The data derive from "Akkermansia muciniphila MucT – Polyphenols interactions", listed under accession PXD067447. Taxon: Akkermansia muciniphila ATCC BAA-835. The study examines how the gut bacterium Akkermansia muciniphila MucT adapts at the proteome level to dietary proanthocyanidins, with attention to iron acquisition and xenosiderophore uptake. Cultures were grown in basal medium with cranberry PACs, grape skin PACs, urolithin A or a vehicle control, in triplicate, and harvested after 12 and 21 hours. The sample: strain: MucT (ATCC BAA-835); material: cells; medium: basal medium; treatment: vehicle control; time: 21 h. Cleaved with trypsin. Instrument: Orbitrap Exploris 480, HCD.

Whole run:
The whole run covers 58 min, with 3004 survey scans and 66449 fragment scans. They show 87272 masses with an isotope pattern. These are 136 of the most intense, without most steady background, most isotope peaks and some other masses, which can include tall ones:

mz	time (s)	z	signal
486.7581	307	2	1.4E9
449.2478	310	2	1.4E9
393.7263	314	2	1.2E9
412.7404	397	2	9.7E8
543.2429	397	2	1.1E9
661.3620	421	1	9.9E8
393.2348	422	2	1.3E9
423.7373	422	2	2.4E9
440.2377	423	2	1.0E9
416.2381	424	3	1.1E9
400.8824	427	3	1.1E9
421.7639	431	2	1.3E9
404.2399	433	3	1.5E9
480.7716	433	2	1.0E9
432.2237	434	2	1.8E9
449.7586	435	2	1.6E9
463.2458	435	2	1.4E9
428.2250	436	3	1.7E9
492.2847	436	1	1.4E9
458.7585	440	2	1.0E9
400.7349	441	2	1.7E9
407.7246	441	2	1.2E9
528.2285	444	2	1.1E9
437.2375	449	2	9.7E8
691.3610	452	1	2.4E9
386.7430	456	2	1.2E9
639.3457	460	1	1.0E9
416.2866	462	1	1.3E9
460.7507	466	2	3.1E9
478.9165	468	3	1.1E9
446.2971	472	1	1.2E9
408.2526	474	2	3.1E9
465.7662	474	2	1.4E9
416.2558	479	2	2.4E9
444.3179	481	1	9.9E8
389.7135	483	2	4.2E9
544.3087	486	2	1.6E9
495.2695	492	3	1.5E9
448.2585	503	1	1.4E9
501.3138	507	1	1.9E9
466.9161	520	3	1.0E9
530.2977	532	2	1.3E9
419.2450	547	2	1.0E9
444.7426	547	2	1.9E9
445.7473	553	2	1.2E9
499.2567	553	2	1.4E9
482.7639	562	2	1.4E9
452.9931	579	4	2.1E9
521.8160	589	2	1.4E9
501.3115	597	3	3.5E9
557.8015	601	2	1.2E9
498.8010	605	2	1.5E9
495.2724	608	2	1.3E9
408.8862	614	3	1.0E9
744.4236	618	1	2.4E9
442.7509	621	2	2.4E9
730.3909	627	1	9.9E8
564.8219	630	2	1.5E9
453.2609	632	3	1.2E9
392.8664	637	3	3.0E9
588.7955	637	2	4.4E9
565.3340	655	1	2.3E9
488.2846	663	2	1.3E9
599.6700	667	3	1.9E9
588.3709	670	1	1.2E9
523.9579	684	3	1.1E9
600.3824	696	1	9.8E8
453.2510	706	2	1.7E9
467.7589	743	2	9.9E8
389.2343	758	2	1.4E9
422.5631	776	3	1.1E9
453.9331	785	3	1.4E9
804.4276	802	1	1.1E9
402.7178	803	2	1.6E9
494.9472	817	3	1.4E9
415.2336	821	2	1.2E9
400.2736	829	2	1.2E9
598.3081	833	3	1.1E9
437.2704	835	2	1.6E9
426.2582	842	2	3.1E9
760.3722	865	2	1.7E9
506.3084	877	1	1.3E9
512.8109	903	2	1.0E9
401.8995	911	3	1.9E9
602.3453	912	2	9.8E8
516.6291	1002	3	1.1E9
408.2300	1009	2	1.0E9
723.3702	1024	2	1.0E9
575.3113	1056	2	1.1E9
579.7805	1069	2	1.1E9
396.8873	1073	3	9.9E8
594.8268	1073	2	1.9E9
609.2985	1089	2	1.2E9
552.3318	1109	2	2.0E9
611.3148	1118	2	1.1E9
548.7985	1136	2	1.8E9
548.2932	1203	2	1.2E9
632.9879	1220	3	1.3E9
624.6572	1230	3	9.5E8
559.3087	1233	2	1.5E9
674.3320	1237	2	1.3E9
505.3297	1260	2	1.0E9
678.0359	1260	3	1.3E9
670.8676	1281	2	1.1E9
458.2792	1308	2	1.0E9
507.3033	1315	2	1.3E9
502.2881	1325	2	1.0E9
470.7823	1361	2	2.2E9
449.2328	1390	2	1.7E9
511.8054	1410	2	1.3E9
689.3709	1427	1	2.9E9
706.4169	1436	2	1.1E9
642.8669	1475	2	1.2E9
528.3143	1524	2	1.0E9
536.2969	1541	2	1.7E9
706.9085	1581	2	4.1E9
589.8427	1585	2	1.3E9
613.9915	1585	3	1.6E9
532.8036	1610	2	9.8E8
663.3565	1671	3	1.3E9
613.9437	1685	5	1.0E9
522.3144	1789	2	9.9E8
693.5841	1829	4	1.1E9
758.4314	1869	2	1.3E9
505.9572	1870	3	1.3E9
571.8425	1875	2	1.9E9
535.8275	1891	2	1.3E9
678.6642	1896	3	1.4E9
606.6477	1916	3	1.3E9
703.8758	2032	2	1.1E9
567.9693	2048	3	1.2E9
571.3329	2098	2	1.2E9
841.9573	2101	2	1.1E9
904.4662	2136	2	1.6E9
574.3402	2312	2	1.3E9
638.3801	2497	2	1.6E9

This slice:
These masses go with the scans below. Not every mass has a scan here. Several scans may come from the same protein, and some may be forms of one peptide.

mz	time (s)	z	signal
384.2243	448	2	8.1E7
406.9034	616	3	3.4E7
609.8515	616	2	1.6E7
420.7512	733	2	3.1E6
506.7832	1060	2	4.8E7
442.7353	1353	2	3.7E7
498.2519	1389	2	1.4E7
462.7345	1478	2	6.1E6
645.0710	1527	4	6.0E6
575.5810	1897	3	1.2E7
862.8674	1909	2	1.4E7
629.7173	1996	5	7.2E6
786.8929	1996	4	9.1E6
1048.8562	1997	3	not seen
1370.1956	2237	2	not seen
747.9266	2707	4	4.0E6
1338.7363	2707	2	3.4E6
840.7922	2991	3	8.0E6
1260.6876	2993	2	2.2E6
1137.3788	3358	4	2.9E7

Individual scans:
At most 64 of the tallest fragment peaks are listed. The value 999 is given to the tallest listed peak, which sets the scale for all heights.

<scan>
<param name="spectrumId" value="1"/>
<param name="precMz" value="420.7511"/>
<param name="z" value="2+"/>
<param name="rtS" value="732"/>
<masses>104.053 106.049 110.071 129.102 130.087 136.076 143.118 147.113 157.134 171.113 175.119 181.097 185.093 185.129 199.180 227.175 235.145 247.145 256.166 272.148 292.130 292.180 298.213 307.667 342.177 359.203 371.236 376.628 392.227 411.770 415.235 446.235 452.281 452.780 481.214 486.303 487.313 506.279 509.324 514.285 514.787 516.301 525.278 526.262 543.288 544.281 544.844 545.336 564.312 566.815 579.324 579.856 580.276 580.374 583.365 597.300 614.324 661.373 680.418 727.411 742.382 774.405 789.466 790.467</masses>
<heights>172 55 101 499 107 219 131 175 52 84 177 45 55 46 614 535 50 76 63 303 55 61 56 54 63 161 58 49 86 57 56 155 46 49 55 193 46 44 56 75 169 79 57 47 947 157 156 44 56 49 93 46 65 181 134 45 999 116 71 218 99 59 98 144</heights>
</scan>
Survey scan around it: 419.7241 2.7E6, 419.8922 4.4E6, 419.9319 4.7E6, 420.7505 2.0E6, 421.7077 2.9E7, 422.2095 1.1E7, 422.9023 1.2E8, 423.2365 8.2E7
Suggested sequence: ILAPSPSR
Estimated probability: 99%
Alternatives: none in contention
Protein: beta-N-acetylhexosaminidase (Amuc_1815, B2UN22)
Peak assignments: 614.324 (y6), 543.288 (y5), 199.180 (a2), 227.175 (b2), 272.148 (y5²⁺), 727.411 (y7), 175.119 (y1), 359.203 (y3), 446.235 (y4), 342.177 (y3-NH3), 525.278 (y5-H2O), 298.213 (b3), 185.093 (int PS), 307.667 (y6²⁺), 157.134 (int LA-CO), 526.262 (y5-NH3), 185.129 (int LA), 597.300 (y6-NH3)

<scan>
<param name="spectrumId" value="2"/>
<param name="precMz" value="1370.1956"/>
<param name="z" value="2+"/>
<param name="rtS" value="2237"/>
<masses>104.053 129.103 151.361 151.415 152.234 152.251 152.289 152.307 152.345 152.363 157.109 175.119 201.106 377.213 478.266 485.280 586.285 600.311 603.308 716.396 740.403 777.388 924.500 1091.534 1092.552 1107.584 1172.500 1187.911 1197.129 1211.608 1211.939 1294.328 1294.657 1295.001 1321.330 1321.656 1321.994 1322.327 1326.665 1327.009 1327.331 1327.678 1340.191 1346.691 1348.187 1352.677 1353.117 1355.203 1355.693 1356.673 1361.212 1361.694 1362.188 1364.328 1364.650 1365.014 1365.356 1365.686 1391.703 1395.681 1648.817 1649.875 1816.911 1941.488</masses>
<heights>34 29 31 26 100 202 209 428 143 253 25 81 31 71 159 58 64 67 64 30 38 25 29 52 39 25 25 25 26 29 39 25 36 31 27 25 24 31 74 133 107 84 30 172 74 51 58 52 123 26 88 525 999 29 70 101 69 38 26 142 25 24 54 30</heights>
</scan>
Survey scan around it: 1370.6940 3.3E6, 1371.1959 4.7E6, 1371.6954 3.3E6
Suggested sequence: RQSLPASPSPAWIQEFNNLPETTR
Estimated probability: 90%
Alternatives: none in contention
Protein: TPR repeat-containing protein (Amuc_0316, B2UMV2)
Peak assignments: 1362.188 (precursor-NH3²⁺ iso1), 1361.694 (precursor-NH3²⁺), 175.119 (y1), 377.213 (y3), 603.308 (y5), 586.285 (y5-NH3), 485.280 (b4), 1091.534 (y9), 740.403 (b7), 716.396 (y6), 924.500 (b9), 157.109 (y1-H2O), 1648.817 (b15)

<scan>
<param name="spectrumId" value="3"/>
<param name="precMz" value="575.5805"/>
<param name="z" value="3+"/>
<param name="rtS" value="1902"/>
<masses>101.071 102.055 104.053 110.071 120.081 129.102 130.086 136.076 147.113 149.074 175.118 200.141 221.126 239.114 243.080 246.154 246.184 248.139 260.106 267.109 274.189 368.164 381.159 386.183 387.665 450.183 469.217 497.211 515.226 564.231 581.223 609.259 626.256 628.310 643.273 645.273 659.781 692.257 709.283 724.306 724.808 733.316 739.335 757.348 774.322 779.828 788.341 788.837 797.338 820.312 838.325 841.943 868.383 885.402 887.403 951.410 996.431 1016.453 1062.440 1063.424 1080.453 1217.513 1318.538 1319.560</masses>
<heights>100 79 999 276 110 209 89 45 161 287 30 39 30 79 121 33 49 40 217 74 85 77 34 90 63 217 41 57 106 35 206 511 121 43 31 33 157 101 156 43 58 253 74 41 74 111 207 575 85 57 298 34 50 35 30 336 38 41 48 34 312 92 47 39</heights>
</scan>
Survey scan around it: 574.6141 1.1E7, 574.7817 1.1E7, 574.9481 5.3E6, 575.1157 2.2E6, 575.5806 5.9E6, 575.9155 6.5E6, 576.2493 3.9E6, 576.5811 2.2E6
Suggested sequence: no confident match

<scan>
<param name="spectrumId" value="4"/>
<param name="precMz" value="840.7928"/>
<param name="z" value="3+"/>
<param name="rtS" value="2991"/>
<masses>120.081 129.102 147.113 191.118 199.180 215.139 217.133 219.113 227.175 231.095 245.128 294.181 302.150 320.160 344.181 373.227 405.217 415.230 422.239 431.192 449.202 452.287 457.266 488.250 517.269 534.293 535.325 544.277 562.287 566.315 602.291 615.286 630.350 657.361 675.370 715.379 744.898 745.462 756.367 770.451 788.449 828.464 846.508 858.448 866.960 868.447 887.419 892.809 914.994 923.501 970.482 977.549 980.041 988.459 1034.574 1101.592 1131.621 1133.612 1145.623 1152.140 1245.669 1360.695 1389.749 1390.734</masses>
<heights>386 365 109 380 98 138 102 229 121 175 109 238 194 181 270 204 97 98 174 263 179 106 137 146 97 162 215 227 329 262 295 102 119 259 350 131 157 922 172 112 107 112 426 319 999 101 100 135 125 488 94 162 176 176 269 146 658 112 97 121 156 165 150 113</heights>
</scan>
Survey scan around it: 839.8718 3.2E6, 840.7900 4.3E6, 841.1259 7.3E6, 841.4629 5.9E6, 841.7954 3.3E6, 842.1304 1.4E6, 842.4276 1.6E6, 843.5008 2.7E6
Suggested sequence: AFTELLLPFKDNPGMTPLLQFK
Estimated probability: 99%
Alternatives: none in contention
Protein: TPR repeat-containing protein (Amuc_0316, B2UMV2)
Peak assignments: 866.960 (y15²⁺), 745.462 (y6), 1131.621 (y10), 923.501 (y16²⁺), 846.508 (y7), 120.081 (imm(F)), 191.118 (a2), 129.102 (y1-H2O), 675.370 (b6), 562.287 (b5), 858.448 (y15-NH3²⁺), 602.291 (int PFKDN), 344.181 (int TEL), 1034.574 (y9), 431.192 (b4-H2O), 566.315 (y10²⁺), 657.361 (b6-H2O), 294.181 (y2), 219.113 (b2), 544.277 (b5-H2O), 535.325 (y4), 302.150 (b3-H2O), 320.160 (b3), 449.202 (b4), 980.041 (y17²⁺), 422.239 (y3), 1360.695 (y12), 977.549 (y8), 534.293 (a5), 744.898 (y13²⁺), 1245.669 (y11), 1389.749 (b12), 488.250 (int PFKD), 457.266 (int TELL), 914.994 (y16-NH3²⁺), 227.175 (int LL), 770.451 (b7-H2O), 245.128 (int PF), 147.113 (y1), 788.449 (b7), 452.287 (int PLLQ), 217.133 (int PF-CO), 199.180 (int LL-CO), 405.217 (y3-NH3)

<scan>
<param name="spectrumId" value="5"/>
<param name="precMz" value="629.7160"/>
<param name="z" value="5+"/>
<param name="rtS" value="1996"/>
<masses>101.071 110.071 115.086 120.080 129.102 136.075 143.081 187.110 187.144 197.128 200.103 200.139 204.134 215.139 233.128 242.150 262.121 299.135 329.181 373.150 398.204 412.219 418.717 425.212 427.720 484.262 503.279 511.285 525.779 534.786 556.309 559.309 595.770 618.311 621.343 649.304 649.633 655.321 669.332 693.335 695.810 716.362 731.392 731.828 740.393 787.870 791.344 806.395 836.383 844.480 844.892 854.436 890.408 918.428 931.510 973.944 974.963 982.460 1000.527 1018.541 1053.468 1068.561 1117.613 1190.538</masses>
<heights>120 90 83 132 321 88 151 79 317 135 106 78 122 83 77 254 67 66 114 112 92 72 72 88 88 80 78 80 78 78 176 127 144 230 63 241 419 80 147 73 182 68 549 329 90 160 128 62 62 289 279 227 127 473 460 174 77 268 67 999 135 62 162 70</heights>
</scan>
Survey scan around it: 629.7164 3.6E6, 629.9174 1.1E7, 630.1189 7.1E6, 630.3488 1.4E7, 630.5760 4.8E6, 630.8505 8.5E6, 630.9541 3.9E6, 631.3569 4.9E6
Suggested sequence: AQKLDPSNLTIQFNLAEAHYVNHDYSR
Estimated probability: 99%
Alternatives: none in contention
Protein: TPR repeat-containing protein (Amuc_0316, B2UMV2)
Peak assignments: 918.428 (y15²⁺), 844.892 (y14²⁺), 982.460 (y16²⁺), 854.436 (b8), 695.810 (y11²⁺), 556.309 (b5), 973.944 (y16-NH3²⁺), 787.870 (y13²⁺), 595.770 (y9²⁺), 1053.468 (y8), 120.080 (imm(F)), 791.344 (y6), 890.408 (y7), 101.071 (imm(Q)), 200.103 (b2), 110.071 (imm(H)), 740.393 (b7), 136.075 (imm(Y)), 427.720 (b8²⁺), 425.212 (y3), 484.262 (b9²⁺), 525.779 (b10-H2O²⁺), 534.786 (b10²⁺), 418.717 (b8-H2O²⁺), 412.219 (int PSNL), 1190.538 (y9), 299.135 (int PSN), 836.383 (y14-NH3²⁺), 1068.561 (b10)
Looks chimeric with: AAVSSILDDAIGK (2+, m/z 630.35): 143.081 (b2), 204.134 (y2), 242.150 (b3), 329.181 (b4), 503.279 (y5), 618.311 (y6), 731.392 (y7), 844.480 (y8), 931.510 (y9), 1018.541 (y10), 1117.613 (y11)

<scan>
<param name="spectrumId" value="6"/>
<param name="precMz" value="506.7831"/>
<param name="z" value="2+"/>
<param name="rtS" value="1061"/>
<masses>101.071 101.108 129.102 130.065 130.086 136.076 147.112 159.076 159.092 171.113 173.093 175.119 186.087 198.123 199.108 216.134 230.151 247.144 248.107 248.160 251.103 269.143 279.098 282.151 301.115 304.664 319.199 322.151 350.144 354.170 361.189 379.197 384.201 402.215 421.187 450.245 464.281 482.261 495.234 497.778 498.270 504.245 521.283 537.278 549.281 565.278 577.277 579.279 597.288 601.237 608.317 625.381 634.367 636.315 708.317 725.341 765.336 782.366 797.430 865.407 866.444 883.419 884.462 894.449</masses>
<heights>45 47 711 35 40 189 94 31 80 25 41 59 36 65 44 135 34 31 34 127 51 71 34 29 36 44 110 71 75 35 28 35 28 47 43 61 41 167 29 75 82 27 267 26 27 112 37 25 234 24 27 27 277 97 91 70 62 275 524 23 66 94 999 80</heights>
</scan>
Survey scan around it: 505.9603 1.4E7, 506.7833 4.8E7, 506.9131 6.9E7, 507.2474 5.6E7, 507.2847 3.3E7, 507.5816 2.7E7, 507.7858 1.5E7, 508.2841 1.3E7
Suggested sequence: KSYIAQFR
Estimated probability: 99%
Alternatives: none in contention
Protein: TPR repeat-containing protein (Amuc_0316, B2UMV2)
Peak assignments: 884.462 (y7), 797.430 (y6), 634.367 (y5), 521.283 (y4), 136.076 (imm(Y)), 216.134 (b2), 498.270 (precursor-NH3²⁺), 497.778 (precursor-H2O²⁺), 866.444 (y7-H2O), 198.123 (b2-H2O), 450.245 (y3), 175.119 (y1), 251.103 (int SY), 101.108 (a1), 101.071 (imm(Q)), 199.108 (b2-NH3), 379.197 (b3), 361.189 (b3-H2O)
Looks chimeric with: SKWYATGQDYATK (3+, m/z 506.91): 147.112 (y1), 248.160 (y2), 319.199 (y3), 402.215 (b3), 482.261 (y4), 565.278 (b4), 597.288 (y5), 636.315 (b5), 725.341 (y6), 782.366 (y7), 883.419 (y8)

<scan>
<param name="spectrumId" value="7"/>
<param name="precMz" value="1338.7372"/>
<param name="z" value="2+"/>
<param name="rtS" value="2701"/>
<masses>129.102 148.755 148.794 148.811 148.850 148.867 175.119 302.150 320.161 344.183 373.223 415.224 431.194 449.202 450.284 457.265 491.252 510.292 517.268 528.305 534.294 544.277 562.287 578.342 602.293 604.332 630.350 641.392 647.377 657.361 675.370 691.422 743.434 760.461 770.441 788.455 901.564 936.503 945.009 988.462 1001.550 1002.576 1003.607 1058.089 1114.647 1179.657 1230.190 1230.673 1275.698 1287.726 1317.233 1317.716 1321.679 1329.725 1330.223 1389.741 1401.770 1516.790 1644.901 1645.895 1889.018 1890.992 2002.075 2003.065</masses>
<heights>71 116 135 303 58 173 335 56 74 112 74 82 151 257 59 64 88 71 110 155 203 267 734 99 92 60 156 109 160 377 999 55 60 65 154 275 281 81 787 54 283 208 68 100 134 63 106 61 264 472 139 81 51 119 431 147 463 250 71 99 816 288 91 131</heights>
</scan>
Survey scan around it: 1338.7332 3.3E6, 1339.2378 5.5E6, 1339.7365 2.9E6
Relative to scan 4, this peptide measures about 156.10 Da heavier. Recurring here: that scan's b3, b4, b5, b6, b7 and b12. Moved by the same mass: scan 4's y2 to 450.284 (y3 here), y3 to 578.342 (y4 here), y4 to 691.422 (y5 here), y6 to 901.564 (y7 here), y10 to 1287.726 (y11 here).
Suggested sequence: AFTELLLPFKDNPGMTPLLQFKR
Estimated probability: 99%
Alternatives: none in contention
Protein: TPR repeat-containing protein (Amuc_0316, B2UMV2)
Peak assignments: 675.370 (b6), 1889.018 (y16), 945.009 (y16²⁺), 562.287 (b5), 1287.726 (y11), 1401.770 (y12), 1330.223 (precursor-NH3²⁺), 657.361 (b6-H2O), 175.119 (y1), 1001.550 (y17²⁺), 901.564 (y7), 788.455 (b7), 544.277 (b5-H2O), 1275.698 (b11), 449.202 (b4), 1516.790 (y13), 534.294 (a5), 647.377 (a6), 770.441 (b7-H2O), 431.194 (b4-H2O), 1389.741 (b12), 2003.065 (y17 iso1), 1329.725 (precursor-H2O²⁺), 344.183 (int TEL), 1058.089 (y18²⁺), 578.342 (y4), 1645.895 (y14 iso1), 602.293 (int PFKDN), 2002.075 (y17), 491.252 (int FTEL), 936.503 (y16-NH3²⁺), 320.161 (b3), 373.223 (int PFK), 1644.901 (y14), 760.461 (a7), 457.265 (int TELL), 450.284 (y3), 302.150 (b3-H2O), 691.422 (y5)

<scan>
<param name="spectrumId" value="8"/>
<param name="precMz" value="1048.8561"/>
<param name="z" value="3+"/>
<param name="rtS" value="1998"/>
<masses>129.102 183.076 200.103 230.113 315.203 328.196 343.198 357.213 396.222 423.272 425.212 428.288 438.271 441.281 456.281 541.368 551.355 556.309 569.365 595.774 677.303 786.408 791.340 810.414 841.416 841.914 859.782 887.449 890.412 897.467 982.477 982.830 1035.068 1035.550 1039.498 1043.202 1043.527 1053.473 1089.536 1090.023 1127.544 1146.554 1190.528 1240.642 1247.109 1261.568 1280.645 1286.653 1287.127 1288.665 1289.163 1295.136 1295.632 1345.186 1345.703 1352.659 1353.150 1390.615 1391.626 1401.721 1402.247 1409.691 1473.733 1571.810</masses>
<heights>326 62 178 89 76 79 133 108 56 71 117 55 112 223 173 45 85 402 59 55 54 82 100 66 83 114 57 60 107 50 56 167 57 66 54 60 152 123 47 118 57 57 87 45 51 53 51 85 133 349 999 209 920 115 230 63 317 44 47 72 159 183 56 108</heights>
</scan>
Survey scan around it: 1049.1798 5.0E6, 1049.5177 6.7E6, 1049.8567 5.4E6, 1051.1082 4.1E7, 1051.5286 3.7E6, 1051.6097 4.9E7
Same neutral mass as scan 5, at another charge and at about the same time. Shared peaks include scan 5's b2, b5, y3, y6, y7, y8, y9 and y9²⁺.
Suggested sequence: AQKLDPSNLTIQFNLAEAHYVNHDYSR
Estimated probability: 99%
Alternatives: none in contention
Protein: TPR repeat-containing protein (Amuc_0316, B2UMV2)
Peak assignments: 556.309 (b5), 441.281 (b4), 1295.136 (y22²⁺), 200.103 (b2), 456.281 (int LTIQ), 343.198 (int TIQ), 1053.473 (y8), 425.212 (y3), 357.213 (int KLD), 890.412 (y7), 791.340 (y6), 1190.528 (y9), 328.196 (b3), 423.272 (b4-H2O), 1352.659 (y23²⁺), 183.076 (b2-NH3), 595.774 (y9²⁺), 677.303 (y5), 1261.568 (y10), 1391.626 (y11 iso1), 1089.536 (y18²⁺), 1390.615 (y11)

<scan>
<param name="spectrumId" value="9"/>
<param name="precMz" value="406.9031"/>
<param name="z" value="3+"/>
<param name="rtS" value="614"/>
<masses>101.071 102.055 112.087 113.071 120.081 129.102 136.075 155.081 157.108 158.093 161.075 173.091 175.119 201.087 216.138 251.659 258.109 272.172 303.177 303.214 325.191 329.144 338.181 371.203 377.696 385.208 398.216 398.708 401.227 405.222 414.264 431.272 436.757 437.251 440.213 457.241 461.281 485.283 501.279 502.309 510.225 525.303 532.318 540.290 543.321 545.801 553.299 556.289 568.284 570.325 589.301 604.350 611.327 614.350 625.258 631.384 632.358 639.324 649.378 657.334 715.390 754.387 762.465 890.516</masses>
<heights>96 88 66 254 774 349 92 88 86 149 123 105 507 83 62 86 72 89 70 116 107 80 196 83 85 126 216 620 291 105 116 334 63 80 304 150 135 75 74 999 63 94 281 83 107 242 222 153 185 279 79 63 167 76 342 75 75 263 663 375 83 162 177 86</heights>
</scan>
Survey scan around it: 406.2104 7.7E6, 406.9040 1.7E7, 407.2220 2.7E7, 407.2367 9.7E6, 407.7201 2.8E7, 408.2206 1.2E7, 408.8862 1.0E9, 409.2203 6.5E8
Suggested sequence: KAEQLFAQKR
Estimated probability: 99%
Alternatives: none in contention
Protein: TPR repeat-containing protein (Amuc_0316, B2UMV2)
Peak assignments: 502.309 (y4), 120.081 (imm(F)), 649.378 (y5), 175.119 (y1), 431.272 (y3), 440.213 (b4-NH3), 401.227 (precursor-NH3³⁺), 570.325 (b5), 545.801 (y9²⁺), 553.299 (b5-NH3), 762.465 (y6), 457.241 (b4), 158.093 (y1-NH3), 303.214 (y2), 325.191 (y5²⁺), 173.091 (int AE-CO), 101.071 (imm(Q)), 102.055 (imm(E)), 157.108 (y1-H2O), 890.516 (y7), 251.659 (y4²⁺), 201.087 (int AE), 329.144 (int AEQ), 437.251 (y7-NH3²⁺), 632.358 (y5-NH3), 485.283 (y4-NH3), 501.279 (y8-H2O²⁺), 258.109 (int EQ), 112.087 (imm(R-NH3)), 216.138 (y3²⁺)

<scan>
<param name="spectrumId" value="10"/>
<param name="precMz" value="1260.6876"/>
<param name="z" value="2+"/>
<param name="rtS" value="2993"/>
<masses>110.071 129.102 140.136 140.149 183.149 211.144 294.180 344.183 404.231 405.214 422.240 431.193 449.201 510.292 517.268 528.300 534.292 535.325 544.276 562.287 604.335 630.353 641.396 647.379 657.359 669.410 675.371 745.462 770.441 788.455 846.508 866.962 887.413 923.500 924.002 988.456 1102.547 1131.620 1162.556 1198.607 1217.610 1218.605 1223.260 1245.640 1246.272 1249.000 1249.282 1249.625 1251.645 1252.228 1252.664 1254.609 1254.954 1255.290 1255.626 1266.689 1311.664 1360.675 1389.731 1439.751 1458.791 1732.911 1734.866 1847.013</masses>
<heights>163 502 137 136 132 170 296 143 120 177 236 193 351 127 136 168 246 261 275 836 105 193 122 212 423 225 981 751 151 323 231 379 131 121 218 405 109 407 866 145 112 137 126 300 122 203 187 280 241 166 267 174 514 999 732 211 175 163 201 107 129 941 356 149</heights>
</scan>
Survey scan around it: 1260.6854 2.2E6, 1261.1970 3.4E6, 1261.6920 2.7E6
Same neutral mass as scan 4, at another charge and at about the same time. The peaks in common include scan 4's y2, y3, y4, y6, y7, y10, y15²⁺ and y16²⁺.
Suggested sequence: AFTELLLPFKDNPGMTPLLQFK
Estimated probability: 99%
Alternatives: none in contention
Protein: TPR repeat-containing protein (Amuc_0316, B2UMV2)
Peak assignments: 675.371 (b6), 1732.911 (y15), 562.287 (b5), 745.462 (y6), 129.102 (y1-H2O), 657.359 (b6-H2O), 1131.620 (y10), 866.962 (y15²⁺), 449.201 (b4), 788.455 (b7), 294.180 (y2), 544.276 (b5-H2O), 535.325 (y4), 534.292 (a5), 422.240 (y3), 846.508 (y7), 924.002 (y16²⁺ iso1), 647.379 (a6), 1389.731 (b12), 431.193 (b4-H2O), 405.214 (y3-NH3), 211.144 (int LP), 770.441 (b7-H2O), 344.183 (int TEL), 183.149 (int LP-CO), 923.500 (y16²⁺), 404.231 (y3-H2O)

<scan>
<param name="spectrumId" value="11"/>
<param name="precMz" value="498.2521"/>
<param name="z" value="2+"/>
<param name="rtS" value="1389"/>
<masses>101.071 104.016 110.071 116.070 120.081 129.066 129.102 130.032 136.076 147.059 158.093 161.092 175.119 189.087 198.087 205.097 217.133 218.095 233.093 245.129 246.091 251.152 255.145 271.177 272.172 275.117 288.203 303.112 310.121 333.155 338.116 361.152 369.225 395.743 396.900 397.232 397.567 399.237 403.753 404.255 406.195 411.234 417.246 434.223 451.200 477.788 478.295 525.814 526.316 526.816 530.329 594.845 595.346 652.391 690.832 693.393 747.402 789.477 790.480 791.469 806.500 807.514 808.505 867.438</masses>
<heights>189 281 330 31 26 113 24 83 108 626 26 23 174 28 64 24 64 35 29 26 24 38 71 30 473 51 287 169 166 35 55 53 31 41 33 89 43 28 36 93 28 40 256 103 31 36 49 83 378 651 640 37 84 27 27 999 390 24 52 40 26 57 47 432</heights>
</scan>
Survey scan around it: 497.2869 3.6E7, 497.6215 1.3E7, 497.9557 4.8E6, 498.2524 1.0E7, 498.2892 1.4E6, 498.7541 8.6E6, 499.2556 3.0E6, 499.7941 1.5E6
Suggested sequence: GAC(pam)YIEIR
Estimated probability: 90%
Alternatives: none in contention
Protein: TPR repeat-containing protein (Amuc_0316, B2UMV2)
Peak assignments: 693.393 (y5), 530.329 (y4), 867.438 (y6), 288.203 (y2), 417.246 (y3), 101.071 (a2), 175.119 (y1), 303.112 (b3), 310.121 (int C(pam)Y-CO), 129.066 (b2), 136.076 (imm(Y)), 434.223 (y6²⁺), 338.116 (int C(pam)Y), 275.117 (a3), 218.095 (int AC(pam)-CO), 451.200 (int C(pam)YI), 271.177 (y2-NH3), 406.195 (int YIE), 399.237 (y3-H2O), 158.093 (y1-NH3), 246.091 (int AC(pam))

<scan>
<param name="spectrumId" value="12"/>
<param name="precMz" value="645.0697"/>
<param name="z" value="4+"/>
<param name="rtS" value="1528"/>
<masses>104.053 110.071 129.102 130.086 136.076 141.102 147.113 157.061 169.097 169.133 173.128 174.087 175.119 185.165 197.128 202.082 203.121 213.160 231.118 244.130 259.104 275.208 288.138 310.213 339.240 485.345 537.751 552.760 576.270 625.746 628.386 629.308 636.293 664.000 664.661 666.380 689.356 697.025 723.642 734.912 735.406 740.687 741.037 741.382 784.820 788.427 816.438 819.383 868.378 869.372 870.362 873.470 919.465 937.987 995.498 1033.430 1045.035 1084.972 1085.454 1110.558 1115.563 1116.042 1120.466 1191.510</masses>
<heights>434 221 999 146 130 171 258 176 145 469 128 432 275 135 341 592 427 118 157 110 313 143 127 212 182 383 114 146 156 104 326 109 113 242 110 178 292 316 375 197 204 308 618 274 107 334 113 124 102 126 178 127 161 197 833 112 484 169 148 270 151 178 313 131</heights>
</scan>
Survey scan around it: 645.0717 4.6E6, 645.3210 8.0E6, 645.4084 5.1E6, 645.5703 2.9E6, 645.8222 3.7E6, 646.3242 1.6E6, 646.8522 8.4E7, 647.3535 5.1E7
Suggested sequence: NSGVMVDENYHFREPSMVPLKK
Estimated probability: 99%
Alternatives: none in contention
Protein: beta-N-acetylhexosaminidase (Amuc_1815, B2UN22)
Peak assignments: 129.102 (y1-H2O), 995.498 (y16²⁺), 202.082 (b2), 1045.035 (y17²⁺), 104.053 (imm(M)), 174.087 (a2), 485.345 (y4), 697.025 (y17³⁺), 259.104 (b3), 1110.558 (y18²⁺), 147.113 (y1), 664.000 (y16³⁺), 110.071 (imm(H)), 310.213 (int VPL), 937.987 (y15²⁺), 734.912 (y12²⁺), 339.240 (int PLK), 666.380 (y11²⁺), 130.086 (y1-NH3), 275.208 (y2), 136.076 (imm(Y)), 288.138 (int GVM), 873.470 (y14²⁺), 816.438 (y13²⁺), 244.130 (int SGV)

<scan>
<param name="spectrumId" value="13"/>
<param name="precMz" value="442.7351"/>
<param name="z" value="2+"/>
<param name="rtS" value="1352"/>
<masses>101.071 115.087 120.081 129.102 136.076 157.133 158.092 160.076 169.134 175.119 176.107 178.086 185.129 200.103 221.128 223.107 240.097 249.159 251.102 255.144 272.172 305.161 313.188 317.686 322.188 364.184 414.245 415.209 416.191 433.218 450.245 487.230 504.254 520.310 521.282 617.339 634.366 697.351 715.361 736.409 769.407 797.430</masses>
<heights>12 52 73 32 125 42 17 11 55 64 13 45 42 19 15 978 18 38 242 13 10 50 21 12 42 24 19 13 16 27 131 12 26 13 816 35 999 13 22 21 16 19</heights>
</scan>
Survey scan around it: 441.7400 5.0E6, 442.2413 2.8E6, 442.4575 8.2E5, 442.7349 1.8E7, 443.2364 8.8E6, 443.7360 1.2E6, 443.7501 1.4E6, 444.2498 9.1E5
Against scan 6, the neutral mass is about 128.10 Da lighter. Recurring here: that scan's y1, y3, y4, y5 and y6. Moved by the same mass: scan 6's b3 to 251.102 (b2 here).
Suggested sequence: SYIAQFR
Estimated probability: 99%
Alternatives: none in contention
Protein: TPR repeat-containing protein (Amuc_0316, B2UMV2)
Peak assignments: 634.366 (y5), 223.107 (a2), 521.282 (y4), 251.102 (b2), 450.245 (y3), 136.076 (imm(Y)), 120.081 (imm(F)), 175.119 (y1), 305.161 (y2-NH3), 185.129 (int IA), 157.133 (int IA-CO), 322.188 (y2), 617.339 (y5-NH3), 433.218 (y3-NH3), 504.254 (y4-NH3), 364.184 (b3), 313.188 (int IAQ), 797.430 (y6), 200.103 (int AQ), 158.092 (y1-NH3), 317.686 (y5²⁺), 101.071 (imm(Q))

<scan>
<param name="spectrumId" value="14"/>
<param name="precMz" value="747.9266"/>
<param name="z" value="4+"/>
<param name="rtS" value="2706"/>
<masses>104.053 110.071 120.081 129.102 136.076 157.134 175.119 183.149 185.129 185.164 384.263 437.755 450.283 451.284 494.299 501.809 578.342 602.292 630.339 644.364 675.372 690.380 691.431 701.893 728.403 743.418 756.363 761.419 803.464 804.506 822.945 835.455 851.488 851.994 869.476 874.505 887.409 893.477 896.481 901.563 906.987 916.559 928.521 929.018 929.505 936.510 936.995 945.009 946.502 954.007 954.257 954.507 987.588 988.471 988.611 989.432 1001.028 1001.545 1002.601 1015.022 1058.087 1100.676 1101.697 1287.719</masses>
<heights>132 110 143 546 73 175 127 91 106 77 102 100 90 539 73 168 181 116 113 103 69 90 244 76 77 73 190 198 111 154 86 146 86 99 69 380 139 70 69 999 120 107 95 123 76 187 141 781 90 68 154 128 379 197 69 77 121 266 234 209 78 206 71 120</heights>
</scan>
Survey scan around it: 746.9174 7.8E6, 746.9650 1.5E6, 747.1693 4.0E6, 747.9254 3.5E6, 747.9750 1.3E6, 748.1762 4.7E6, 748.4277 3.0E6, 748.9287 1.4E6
Compared with scan 7, the neutral mass is about 312.22 Da heavier. Shared peaks include that scan's y3, y4, y5, y7, y11, y16²⁺, y17²⁺ and y18²⁺. Moved by the same mass: that scan's b4 to 761.419 (b7 here), b5 to 874.505 (b8 here), b6 to 987.588 (b9 here), b7 to 1100.676 (b10 here).
Suggested sequence: ALKAFTELLLPFKDNPGMTPLLQFKR
Estimated probability: 99%
Alternatives: none in contention
Protein: TPR repeat-containing protein (Amuc_0316, B2UMV2)
Peak assignments: 901.563 (y7), 945.009 (y16²⁺), 451.284 (y7²⁺), 874.505 (b8), 987.588 (b9), 1001.545 (y17²⁺), 691.431 (y5), 1002.601 (y8), 1100.676 (b10), 761.419 (b7), 578.342 (y4), 157.134 (a2), 501.809 (y8²⁺), 804.506 (y6), 120.081 (imm(F)), 104.053 (imm(M)), 175.119 (y1), 929.018 (b17²⁺ iso1), 1287.719 (y11), 602.292 (int PFKDN), 630.339 (y16³⁺), 185.129 (b2), 644.364 (y11²⁺), 384.263 (b4), 437.755 (b8²⁺), 851.994 (b15²⁺ iso1), 928.521 (b17²⁺), 450.283 (y3), 822.945 (y14²⁺), 851.488 (b15²⁺), 1058.087 (y18²⁺), 701.893 (y24⁴⁺), 743.418 (y19³⁺), 494.299 (b9²⁺), 896.481 (y15²⁺)

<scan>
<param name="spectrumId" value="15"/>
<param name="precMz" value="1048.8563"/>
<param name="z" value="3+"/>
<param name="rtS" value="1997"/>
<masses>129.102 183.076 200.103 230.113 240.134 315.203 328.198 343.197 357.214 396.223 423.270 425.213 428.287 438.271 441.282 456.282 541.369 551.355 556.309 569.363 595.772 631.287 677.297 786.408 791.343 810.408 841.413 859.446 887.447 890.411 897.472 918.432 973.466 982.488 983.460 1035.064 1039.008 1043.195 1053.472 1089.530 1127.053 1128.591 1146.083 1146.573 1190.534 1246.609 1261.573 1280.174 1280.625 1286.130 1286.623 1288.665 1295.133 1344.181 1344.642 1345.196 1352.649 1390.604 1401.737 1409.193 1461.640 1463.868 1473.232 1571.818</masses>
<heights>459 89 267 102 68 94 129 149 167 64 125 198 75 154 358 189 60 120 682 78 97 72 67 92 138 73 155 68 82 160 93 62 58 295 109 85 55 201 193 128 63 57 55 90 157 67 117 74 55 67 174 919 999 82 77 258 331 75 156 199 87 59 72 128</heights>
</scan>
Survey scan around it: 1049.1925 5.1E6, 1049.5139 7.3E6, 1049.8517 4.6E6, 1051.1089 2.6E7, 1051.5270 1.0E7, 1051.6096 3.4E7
Same precursor as scan 8 and at about the same time. Shared peaks include scan 8's y8, y9, y9²⁺, y10, y11, y18²⁺, y22²⁺ and y23²⁺.
Suggested sequence: AQKLDPSNLTIQFNLAEAHYVNHDYSR
Estimated probability: 99%
Alternatives: none in contention
Protein: TPR repeat-containing protein (Amuc_0316, B2UMV2)
Peak assignments: 1295.133 (y22²⁺), 556.309 (b5), 441.282 (b4), 1352.649 (y23²⁺), 982.488 (y25³⁺), 200.103 (b2), 1043.195 (precursor-NH3³⁺), 1409.193 (y24²⁺), 425.213 (y3), 1053.472 (y8), 456.282 (int LTIQ), 1286.623 (y22-NH3²⁺), 357.214 (int KLD), 890.411 (y7), 1190.534 (y9), 343.197 (int TIQ), 791.343 (y6), 328.198 (b3), 1089.530 (y18²⁺), 423.270 (b4-H2O), 1261.573 (y10), 595.772 (y9²⁺), 183.076 (b2-NH3), 1461.640 (y12), 1390.604 (y11), 1473.232 (y25²⁺), 631.287 (y10²⁺), 677.297 (y5), 1286.130 (y22-H2O²⁺), 1246.609 (y21²⁺), 918.432 (y15²⁺), 973.466 (y16-H2O²⁺), 1146.083 (y19²⁺), 1039.008 (y17²⁺)

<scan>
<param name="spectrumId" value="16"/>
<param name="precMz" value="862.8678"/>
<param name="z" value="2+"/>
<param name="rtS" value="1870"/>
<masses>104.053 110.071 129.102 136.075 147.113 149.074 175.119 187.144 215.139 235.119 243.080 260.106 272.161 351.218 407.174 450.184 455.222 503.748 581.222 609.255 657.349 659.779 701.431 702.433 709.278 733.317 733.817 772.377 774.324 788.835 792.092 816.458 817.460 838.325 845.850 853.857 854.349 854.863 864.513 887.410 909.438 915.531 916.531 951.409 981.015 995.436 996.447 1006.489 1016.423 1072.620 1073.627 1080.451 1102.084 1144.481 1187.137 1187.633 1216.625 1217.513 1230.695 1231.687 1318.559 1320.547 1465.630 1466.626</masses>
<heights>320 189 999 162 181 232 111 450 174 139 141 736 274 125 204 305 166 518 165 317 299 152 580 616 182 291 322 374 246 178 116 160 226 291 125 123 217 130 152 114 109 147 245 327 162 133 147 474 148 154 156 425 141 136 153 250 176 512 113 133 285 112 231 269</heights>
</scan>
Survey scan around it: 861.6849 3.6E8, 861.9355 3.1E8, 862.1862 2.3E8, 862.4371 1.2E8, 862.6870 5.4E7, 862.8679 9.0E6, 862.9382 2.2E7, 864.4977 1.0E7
Suggested sequence: no reliable match

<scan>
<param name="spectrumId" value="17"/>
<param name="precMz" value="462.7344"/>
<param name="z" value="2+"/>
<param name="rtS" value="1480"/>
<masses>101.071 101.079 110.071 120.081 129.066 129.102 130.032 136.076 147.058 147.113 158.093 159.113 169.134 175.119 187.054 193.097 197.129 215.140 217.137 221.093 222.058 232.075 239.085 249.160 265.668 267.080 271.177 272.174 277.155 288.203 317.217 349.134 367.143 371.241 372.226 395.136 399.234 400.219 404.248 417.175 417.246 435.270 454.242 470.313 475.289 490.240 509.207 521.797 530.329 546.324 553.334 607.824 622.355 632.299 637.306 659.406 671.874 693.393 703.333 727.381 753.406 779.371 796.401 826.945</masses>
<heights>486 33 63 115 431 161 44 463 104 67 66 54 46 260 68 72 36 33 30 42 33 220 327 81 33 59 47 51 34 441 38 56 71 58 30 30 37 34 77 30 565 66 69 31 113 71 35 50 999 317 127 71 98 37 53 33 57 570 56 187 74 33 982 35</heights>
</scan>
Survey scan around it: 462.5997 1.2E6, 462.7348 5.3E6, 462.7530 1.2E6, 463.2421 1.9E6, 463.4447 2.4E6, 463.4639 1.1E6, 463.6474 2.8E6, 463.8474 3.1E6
Against scan 11, the neutral mass is about 71.04 Da lighter. Recurring here: that scan's b2, y1, y2, y3, y4 and y5. Moved by the same mass: that scan's b3 to 232.075, y6 to 796.401.
Suggested sequence: GACYIEIR
Estimated probability: 99%
Alternatives: none in contention
Protein: TPR repeat-containing protein (Amuc_0316, B2UMV2)
Peak assignments: 530.329 (y4), 796.401 (y6), 693.393 (y5), 417.246 (y3), 101.071 (a2), 136.076 (imm(Y)), 288.203 (y2), 129.066 (b2), 239.085 (int CY-CO), 175.119 (y1), 232.075 (b3), 249.160 (int YI-CO), 367.143 (a4), 158.093 (y1-NH3), 267.080 (int CY), 271.177 (y2-NH3), 399.234 (y3-H2O), 509.207 (int CYIE), 400.219 (y3-NH3), 277.155 (int YI), 265.668 (y4²⁺), 779.371 (y6-NH3), 395.136 (b4)

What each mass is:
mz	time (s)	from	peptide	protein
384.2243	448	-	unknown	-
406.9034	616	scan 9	KAEQLFAQKR	TPR repeat-containing protein (B2UMV2)
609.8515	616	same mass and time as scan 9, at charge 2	KAEQLFAQKR	TPR repeat-containing protein (B2UMV2)
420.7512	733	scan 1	ILAPSPSR	beta-N-acetylhexosaminidase (B2UN22)
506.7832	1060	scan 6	KSYIAQFR	TPR repeat-containing protein (B2UMV2)
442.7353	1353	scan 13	SYIAQFR	TPR repeat-containing protein (B2UMV2)
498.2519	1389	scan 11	GAC(pam)YIEIR	TPR repeat-containing protein (B2UMV2)
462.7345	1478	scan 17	GACYIEIR	TPR repeat-containing protein (B2UMV2)
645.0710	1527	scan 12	NSGVMVDENYHFREPSMVPLKK	beta-N-acetylhexosaminidase (B2UN22)
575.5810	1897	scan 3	unknown	-
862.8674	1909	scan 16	unknown	-
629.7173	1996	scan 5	AQKLDPSNLTIQFNLAEAHYVNHDYSR	TPR repeat-containing protein (B2UMV2)
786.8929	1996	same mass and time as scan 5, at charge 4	AQKLDPSNLTIQFNLAEAHYVNHDYSR	TPR repeat-containing protein (B2UMV2)
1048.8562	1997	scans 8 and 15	AQKLDPSNLTIQFNLAEAHYVNHDYSR	TPR repeat-containing protein (B2UMV2)
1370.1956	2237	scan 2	RQSLPASPSPAWIQEFNNLPETTR	TPR repeat-containing protein (B2UMV2)
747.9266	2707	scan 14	ALKAFTELLLPFKDNPGMTPLLQFKR	TPR repeat-containing protein (B2UMV2)
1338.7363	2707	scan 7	AFTELLLPFKDNPGMTPLLQFKR	TPR repeat-containing protein (B2UMV2)
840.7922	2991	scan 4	AFTELLLPFKDNPGMTPLLQFK	TPR repeat-containing protein (B2UMV2)
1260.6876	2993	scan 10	AFTELLLPFKDNPGMTPLLQFK	TPR repeat-containing protein (B2UMV2)
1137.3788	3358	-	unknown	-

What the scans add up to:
- Scans 1 and 12: 2 peptides of beta-N-acetylhexosaminidase (Amuc_1815, B2UN22). These scans cover residues 68-75 and 658-679 of its 728 residues.
- Scans 2, 4, 5, 6, 7, 8, 9, 10, 11, 13, 14, 15 and 17: 9 peptides of TPR repeat-containing protein (Amuc_0316, B2UMV2). These scans cover residues 21-62, 88-95 and 107-159 of its 257 residues.